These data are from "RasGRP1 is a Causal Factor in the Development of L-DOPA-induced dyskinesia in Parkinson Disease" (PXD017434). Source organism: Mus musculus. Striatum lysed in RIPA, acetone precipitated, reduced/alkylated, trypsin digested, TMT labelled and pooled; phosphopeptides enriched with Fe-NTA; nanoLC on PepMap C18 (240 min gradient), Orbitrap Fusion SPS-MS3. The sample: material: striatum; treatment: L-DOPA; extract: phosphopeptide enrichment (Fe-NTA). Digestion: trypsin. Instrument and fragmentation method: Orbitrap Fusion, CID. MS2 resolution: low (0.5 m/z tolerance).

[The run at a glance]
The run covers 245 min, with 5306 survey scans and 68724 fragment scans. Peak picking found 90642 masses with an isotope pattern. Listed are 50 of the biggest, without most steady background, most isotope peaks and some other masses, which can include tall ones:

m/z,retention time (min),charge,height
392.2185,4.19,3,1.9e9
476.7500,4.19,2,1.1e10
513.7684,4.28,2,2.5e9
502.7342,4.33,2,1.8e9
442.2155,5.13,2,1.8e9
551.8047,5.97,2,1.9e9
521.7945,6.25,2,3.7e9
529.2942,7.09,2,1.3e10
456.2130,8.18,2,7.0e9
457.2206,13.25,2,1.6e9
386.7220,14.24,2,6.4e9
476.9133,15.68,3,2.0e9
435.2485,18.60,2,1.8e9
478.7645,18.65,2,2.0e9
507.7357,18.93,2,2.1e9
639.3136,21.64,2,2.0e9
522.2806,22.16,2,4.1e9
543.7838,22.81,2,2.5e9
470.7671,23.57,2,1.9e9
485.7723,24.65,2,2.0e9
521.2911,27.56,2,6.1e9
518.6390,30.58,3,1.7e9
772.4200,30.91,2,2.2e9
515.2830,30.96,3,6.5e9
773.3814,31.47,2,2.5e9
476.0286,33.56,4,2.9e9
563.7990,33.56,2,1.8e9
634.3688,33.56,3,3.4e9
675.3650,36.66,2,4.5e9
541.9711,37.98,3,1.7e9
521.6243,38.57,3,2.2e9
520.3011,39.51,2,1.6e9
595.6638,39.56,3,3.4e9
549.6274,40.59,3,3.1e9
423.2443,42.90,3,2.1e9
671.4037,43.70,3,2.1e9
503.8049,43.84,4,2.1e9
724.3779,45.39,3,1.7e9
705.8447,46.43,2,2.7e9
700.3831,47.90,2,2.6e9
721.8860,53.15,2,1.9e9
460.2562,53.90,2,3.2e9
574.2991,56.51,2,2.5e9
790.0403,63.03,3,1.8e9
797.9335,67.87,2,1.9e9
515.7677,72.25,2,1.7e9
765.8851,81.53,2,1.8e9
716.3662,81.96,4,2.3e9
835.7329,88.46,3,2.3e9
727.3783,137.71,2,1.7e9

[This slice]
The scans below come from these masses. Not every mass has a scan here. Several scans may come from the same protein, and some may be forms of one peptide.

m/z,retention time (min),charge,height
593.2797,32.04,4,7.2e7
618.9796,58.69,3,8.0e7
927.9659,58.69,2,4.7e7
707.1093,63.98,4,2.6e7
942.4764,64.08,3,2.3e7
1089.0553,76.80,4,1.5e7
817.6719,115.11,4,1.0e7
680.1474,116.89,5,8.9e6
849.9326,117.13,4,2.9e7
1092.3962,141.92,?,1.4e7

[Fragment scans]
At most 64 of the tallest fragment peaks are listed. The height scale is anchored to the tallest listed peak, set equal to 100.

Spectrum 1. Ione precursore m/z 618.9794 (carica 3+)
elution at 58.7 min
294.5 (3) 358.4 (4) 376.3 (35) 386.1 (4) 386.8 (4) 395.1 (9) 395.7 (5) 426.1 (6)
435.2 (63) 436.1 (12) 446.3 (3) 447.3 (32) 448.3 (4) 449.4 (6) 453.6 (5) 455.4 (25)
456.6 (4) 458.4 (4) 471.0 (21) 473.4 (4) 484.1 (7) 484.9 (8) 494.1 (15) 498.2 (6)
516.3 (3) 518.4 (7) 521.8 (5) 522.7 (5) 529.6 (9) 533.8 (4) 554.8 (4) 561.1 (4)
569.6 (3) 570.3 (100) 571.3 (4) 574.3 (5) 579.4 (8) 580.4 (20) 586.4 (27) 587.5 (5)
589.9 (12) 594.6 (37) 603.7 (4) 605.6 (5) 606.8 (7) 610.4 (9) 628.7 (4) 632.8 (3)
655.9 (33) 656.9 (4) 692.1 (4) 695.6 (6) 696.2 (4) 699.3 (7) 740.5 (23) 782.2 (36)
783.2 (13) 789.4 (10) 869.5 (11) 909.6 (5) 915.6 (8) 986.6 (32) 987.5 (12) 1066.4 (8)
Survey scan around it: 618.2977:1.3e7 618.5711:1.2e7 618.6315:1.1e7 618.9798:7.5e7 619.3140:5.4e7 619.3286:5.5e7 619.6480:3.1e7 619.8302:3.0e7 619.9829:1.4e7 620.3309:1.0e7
Peptide: [+229.1629]-ETPAASEAPS[+79.9663]SAAK[+229.1629]
Confidence: 0.50
Runners-up: [+229.1629]-ETPAASEAPSS[+79.9663]AAK[+229.1629], 0.45
Positional isomers that this scan does not fully resolve.
Peak annotations (top candidate): y6++ 435.2, y1 376.3, b12-H3PO4++ 655.9, b8 986.6, y2 447.3, p-H3PO4+++ 586.4, b13++ 740.5, y7++ 471.0, b8++ 494.1, b8 M+1 987.5, y6 869.5, b4-H2O 610.4, b7 915.6, b8-H2O++ 484.9, y3 518.4, b7++ 458.4, y2 M+1 448.3

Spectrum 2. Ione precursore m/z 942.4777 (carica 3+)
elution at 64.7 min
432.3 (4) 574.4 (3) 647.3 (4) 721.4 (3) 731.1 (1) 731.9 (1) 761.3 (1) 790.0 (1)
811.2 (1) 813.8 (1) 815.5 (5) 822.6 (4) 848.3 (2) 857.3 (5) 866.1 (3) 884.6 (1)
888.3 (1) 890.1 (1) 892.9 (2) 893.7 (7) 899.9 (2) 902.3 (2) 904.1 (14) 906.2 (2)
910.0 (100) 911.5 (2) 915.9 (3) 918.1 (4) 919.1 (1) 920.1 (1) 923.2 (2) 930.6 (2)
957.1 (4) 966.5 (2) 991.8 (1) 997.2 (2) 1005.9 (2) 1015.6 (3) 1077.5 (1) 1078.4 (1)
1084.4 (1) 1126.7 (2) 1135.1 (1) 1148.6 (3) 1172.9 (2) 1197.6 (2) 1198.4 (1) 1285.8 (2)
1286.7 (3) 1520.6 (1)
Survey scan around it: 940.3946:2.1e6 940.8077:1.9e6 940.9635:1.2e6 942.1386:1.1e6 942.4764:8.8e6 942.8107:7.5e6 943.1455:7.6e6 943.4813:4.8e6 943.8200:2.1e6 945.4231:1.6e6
Peptide: [+229.1629]-SDAAPAAS[+79.9663]DSK[+229.1629]PSSAEPAPSSK[+229.1629]
Confidence: 0.90
Runners-up: [+229.1629]-SDAAPAASDS[+79.9663]K[+229.1629]PSSAEPAPSSK[+229.1629], 0.05
Positional isomers that this scan does not fully resolve.
Peak annotations (top candidate): p-H3PO4+++ 910.0, y6 815.5, b16-H3PO4++ 957.1, y12++ 822.6, b2 432.3, y4 647.3, y13++ 866.1, y11 1286.7, b4 574.4, y20-H3PO4++ 1148.6, b11-H3PO4++ 721.4, y8 1015.6, y18++ 1126.7, y20++ 1197.6, b14++ 906.2

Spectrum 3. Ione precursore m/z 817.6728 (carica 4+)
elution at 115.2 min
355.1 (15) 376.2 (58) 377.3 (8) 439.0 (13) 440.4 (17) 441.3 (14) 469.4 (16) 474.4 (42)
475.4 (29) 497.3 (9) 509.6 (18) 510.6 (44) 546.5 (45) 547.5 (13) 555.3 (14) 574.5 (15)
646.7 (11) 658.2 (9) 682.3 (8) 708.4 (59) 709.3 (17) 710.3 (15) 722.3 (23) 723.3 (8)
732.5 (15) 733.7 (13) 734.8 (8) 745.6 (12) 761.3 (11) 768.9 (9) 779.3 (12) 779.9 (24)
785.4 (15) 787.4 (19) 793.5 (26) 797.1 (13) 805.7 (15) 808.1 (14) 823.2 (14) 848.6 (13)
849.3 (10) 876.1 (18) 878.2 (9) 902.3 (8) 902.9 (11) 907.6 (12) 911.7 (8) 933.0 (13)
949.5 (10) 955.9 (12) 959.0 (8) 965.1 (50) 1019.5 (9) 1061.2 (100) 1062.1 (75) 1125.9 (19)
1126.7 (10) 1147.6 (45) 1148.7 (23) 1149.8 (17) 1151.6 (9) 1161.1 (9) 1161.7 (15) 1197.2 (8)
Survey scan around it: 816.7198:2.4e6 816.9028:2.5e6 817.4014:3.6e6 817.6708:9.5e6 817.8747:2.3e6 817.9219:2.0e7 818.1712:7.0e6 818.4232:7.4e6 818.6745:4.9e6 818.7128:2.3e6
Peptide: [+229.1629]-APAPAAPAAAEPQAEAPAAAAS[+79.9663]SEQSVAVK[+229.1629]
Confidence: 0.45
Runners-up: [+229.1629]-APAPAAPAAAEPQAEAPAAAASS[+79.9663]EQSVAVK[+229.1629], 0.40; another sequence or form, 0.15
Positional isomers that this scan does not fully resolve.
Peak annotations (top candidate): y19++ 1061.2, b6 708.4, y1 376.2, b11 1147.6, y3 546.5, b9++ 474.4, p-H3PO4++++ 793.5, b11 M+1 1148.7, y20++ 1125.9, b6 M+1 709.3, b3 469.4, y5 732.5, y3 M+1 547.5, y21++ 1161.1, y1 M+1 377.3

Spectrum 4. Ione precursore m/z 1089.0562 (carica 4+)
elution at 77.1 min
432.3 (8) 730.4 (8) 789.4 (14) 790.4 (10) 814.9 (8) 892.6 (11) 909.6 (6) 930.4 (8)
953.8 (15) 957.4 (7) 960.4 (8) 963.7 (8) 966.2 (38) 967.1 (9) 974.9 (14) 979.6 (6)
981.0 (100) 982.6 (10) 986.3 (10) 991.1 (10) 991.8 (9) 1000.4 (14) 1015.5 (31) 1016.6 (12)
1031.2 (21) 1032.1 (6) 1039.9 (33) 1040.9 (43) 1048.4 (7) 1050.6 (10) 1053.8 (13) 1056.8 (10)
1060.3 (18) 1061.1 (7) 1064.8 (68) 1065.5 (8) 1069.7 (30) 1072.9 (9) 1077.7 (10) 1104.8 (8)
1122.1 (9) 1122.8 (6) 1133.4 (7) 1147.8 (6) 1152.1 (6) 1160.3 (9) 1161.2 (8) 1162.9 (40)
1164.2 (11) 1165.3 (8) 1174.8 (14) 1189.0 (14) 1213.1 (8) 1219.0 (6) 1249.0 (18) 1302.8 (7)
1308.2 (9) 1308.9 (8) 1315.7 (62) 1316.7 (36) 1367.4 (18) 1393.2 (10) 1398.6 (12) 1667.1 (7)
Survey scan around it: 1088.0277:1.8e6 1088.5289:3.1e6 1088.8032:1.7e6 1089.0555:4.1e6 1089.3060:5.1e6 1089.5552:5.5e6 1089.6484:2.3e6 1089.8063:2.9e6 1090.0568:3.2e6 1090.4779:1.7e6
Peptide: [+229.1629]-SDAAPAASDSK[+229.1629]PSSAEPAPSSK[+229.1629]ET[+79.9663]PAASEAPSSAAK[+229.1629] isolated at M+1
Confidence: 0.25
Runners-up: [+229.1629]-SDAAPAASDSK[+229.1629]PSSAEPAPS[+79.9663]SK[+229.1629]ETPAASEAPSSAAK[+229.1629] isolated at M+1, 0.15; [+229.1629]-SDAAPAASDSK[+229.1629]PSSAEPAPSS[+79.9663]K[+229.1629]ETPAASEAPSSAAK[+229.1629] isolated at M+1, 0.15; [+229.1629]-SDAAPAASDSK[+229.1629]PSS[+79.9663]AEPAPSSK[+229.1629]ETPAASEAPSSAAK[+229.1629] isolated at M+1, 0.10; another sequence or form, 0.35
Positional isomers that this scan does not fully resolve.
Peak annotations (top candidate): p-H3PO4++++ 1064.8, y12 1315.7, b18-H2O++ 1040.9, y19++ or y20-H3PO4++ 1162.9, b16++ 966.2, y12 M+1 1316.7, b9 1015.5, y6 789.4, b9 M+1 1016.6, b28+++ 1122.1, b11++ 730.4, b2 432.3, y10 1147.8

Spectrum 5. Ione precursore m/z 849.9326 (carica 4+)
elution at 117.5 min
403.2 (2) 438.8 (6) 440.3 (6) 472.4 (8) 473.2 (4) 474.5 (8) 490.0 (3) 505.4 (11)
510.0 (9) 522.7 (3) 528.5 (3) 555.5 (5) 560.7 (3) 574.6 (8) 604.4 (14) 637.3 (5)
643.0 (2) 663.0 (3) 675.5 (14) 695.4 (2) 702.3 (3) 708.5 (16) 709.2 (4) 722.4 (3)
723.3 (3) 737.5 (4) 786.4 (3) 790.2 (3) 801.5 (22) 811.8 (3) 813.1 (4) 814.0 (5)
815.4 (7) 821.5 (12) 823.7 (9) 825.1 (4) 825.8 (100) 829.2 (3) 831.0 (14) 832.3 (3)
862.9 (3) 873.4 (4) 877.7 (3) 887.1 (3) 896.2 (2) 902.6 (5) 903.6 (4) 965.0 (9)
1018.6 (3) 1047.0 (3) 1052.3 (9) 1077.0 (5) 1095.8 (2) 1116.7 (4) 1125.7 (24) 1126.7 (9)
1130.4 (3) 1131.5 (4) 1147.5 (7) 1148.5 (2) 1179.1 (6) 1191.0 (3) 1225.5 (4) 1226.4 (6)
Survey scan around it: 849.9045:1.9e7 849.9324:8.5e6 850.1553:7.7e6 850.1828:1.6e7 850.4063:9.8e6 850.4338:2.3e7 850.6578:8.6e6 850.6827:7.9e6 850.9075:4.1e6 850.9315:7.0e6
Peptide: [+229.1629]-APAPAAPAAAEPQAEAPAAAASSEQS[+79.9663]VAVK[+229.1629]E
Confidence: 0.40
Runners-up: [+229.1629]-APAPAAPAAAEPQAEAPAAAASS[+79.9663]EQSVAVK[+229.1629]E, 0.25; [+229.1629]-APAPAAPAAAEPQAEAPAAAAS[+79.9663]SEQSVAVK[+229.1629]E, 0.20
Positional isomers that this scan does not fully resolve.
Peak annotations (top candidate): p-H3PO4++++ 825.8, y20++ 1125.7, b6 708.5, y3 604.4, y4 675.5, y2 505.4, b10++ 510.0, b11++ 574.6, b10 1018.6

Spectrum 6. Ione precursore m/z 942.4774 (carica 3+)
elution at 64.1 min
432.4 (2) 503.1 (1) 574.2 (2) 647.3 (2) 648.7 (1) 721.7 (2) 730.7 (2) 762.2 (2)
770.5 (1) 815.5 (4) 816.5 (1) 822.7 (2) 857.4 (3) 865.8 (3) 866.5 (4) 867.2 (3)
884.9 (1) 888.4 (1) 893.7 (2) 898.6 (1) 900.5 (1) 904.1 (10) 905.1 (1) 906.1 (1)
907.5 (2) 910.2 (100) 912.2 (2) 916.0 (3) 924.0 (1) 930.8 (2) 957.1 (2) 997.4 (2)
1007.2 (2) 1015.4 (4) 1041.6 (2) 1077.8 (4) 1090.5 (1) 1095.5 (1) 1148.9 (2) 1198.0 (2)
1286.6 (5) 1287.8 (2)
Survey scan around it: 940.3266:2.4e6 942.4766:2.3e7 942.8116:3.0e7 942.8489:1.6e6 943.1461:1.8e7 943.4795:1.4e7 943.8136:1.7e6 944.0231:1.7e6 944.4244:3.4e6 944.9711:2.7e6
The same precursor as scan 2. Shared peaks include scan 2's b4, y4, y6, y8, y11 and y13++.
Peptide: [+229.1629]-SDAAPAAS[+79.9663]DSK[+229.1629]PSSAEPAPSSK[+229.1629]
Confidence: 0.75
Runners-up: [+229.1629]-SDAAPAASDS[+79.9663]K[+229.1629]PSSAEPAPSSK[+229.1629], 0.20
Positional isomers that this scan does not fully resolve.
Peak annotations (top candidate): p-H3PO4+++ 910.2, y11 1286.6, y13++ 866.5, y6 815.5, y8 1015.4, b16-H3PO4++ 957.1, b4 574.2, y4 647.3, y11 M+1 1287.8, b11-H3PO4++ 721.7, y6 M+1 816.5

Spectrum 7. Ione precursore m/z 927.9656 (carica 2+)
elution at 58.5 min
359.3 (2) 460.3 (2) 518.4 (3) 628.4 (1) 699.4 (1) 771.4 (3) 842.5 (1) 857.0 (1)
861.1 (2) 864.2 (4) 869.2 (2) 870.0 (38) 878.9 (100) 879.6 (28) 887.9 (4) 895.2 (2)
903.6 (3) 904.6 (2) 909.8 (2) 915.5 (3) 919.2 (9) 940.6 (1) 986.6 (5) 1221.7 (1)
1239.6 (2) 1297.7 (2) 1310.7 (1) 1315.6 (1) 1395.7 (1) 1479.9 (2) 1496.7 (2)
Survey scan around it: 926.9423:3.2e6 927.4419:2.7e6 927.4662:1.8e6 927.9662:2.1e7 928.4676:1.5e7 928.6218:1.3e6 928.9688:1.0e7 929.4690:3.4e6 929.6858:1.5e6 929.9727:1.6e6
Peptide: [+229.1629]-ETPAASEAPSS[+79.9663]AAK[+229.1629]
Confidence: 0.65
Runners-up: [+229.1629]-ETPAASEAPS[+79.9663]SAAK[+229.1629], 0.35
Positional isomers that this scan does not fully resolve.
Peak annotations (top candidate): p-H3PO4++ 878.9, p-H2O++ 919.2, b8 986.6, b7 915.5, y3 518.4, y6-H3PO4 771.4, y12-H3PO4 1297.7, b11-H3PO4 1239.6, b2 460.3, y7-H3PO4 842.5, b5 699.4, b12-H3PO4 1310.7, b4 628.4

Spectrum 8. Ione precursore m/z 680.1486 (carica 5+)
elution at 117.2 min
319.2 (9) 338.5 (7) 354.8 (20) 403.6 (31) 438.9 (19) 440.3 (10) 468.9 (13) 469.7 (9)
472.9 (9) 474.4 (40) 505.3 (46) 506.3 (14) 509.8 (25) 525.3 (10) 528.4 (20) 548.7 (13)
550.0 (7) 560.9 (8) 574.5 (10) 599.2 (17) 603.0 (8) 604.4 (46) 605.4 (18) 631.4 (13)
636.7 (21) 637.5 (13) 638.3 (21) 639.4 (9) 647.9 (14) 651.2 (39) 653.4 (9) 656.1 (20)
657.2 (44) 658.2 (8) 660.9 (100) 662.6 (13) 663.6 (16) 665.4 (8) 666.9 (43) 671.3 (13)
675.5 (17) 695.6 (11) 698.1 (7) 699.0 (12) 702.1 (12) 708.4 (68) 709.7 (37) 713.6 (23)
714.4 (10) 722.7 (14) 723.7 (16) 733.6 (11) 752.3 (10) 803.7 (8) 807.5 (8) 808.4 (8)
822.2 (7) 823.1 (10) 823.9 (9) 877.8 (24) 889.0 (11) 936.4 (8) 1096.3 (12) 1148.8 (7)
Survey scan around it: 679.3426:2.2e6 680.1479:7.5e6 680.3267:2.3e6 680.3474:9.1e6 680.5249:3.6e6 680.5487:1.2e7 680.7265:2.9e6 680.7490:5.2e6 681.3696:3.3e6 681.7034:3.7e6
Peptide: [+229.1629]-APAPAAPAAAEPQAEAPAAAASSEQS[+79.9663]VAVK[+229.1629]E
Confidence: 0.40
Runners-up: [+229.1629]-APAPAAPAAAEPQAEAPAAAAS[+79.9663]SEQSVAVK[+229.1629]E, 0.25; [+229.1629]-APAPAAPAAAEPQAEAPAAAASS[+79.9663]EQSVAVK[+229.1629]E, 0.20
Positional isomers that this scan does not fully resolve.
Peak annotations (top candidate): p-H3PO4^5 660.9, b6 708.4, y3 604.4, y2 505.3, b9++ 474.4, y15++ 877.8, y3 M+1 605.4, y4 675.5, y2 M+1 506.3, b16++ 822.2, y4++ 338.5

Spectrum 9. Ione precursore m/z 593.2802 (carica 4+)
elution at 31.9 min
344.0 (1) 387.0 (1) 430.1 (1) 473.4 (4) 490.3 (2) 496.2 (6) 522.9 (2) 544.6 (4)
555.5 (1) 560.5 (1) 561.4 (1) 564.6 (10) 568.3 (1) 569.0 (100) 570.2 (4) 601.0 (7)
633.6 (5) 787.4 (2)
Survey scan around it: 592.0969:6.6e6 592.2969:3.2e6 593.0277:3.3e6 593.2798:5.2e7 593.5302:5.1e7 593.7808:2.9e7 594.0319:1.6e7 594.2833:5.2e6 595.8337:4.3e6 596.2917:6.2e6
Peptide: no reliable match

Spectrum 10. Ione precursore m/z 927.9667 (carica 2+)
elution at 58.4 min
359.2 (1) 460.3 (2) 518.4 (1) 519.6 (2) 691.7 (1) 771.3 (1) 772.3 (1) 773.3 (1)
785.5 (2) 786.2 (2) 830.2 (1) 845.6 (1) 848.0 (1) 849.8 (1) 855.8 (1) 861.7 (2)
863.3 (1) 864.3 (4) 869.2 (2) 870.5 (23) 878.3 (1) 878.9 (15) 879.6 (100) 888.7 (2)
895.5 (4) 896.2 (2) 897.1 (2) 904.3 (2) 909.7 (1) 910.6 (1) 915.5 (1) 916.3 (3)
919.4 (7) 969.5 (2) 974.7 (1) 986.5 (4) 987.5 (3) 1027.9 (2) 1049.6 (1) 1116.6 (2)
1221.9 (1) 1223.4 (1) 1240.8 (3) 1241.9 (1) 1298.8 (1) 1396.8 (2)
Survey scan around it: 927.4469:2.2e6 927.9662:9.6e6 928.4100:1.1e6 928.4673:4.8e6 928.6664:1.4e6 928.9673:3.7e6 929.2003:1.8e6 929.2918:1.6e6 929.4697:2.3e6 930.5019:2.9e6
Peptide: [+229.1629]-ETPAASEAPSS[+79.9663]AAK[+229.1629]
Confidence: 0.55
Runners-up: [+229.1629]-ETPAASEAPS[+79.9663]SAAK[+229.1629], 0.35
Positional isomers that this scan does not fully resolve.
Peak annotations (top candidate): p-H3PO4++ 878.9, b8 986.5, b8 M+1 987.5, y6 869.2

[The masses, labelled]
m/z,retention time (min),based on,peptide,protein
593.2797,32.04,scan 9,not assigned,-
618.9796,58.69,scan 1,[+229.1629]-ETPAASEAPS[+79.9663]SAAK[+229.1629] (site uncertain),Basp1
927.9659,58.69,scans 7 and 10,[+229.1629]-ETPAASEAPSS[+79.9663]AAK[+229.1629] (site uncertain),Basp1
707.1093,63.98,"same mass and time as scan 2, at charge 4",[+229.1629]-SDAAPAAS[+79.9663]DSK[+229.1629]PSSAEPAPSSK[+229.1629] (site uncertain),Basp1
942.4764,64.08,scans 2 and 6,[+229.1629]-SDAAPAAS[+79.9663]DSK[+229.1629]PSSAEPAPSSK[+229.1629] (site uncertain),Basp1
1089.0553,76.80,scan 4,[+229.1629]-SDAAPAASDSK[+229.1629]PSSAEPAPSSK[+229.1629]ET[+79.9663]PAASEAPSSAAK[+229.1629] isolated at M+1 (only a guess),"Basp1, if the peptide is right"
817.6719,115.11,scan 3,[+229.1629]-APAPAAPAAAEPQAEAPAAAAS[+79.9663]SEQSVAVK[+229.1629] (site uncertain),Basp1
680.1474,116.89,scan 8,[+229.1629]-APAPAAPAAAEPQAEAPAAAASSEQS[+79.9663]VAVK[+229.1629]E (site uncertain),Basp1
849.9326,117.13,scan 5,[+229.1629]-APAPAAPAAAEPQAEAPAAAASSEQS[+79.9663]VAVK[+229.1629]E (site uncertain),Basp1
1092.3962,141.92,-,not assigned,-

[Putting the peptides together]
- Scans 1, 2, 3, 5, 6, 7, 8 and 10: 4 peptides of Brain acid soluble protein 1 (Basp1, Q91XV3). These scans cover residues 160-226 of its 226 residues. Scan 4 may belong here too.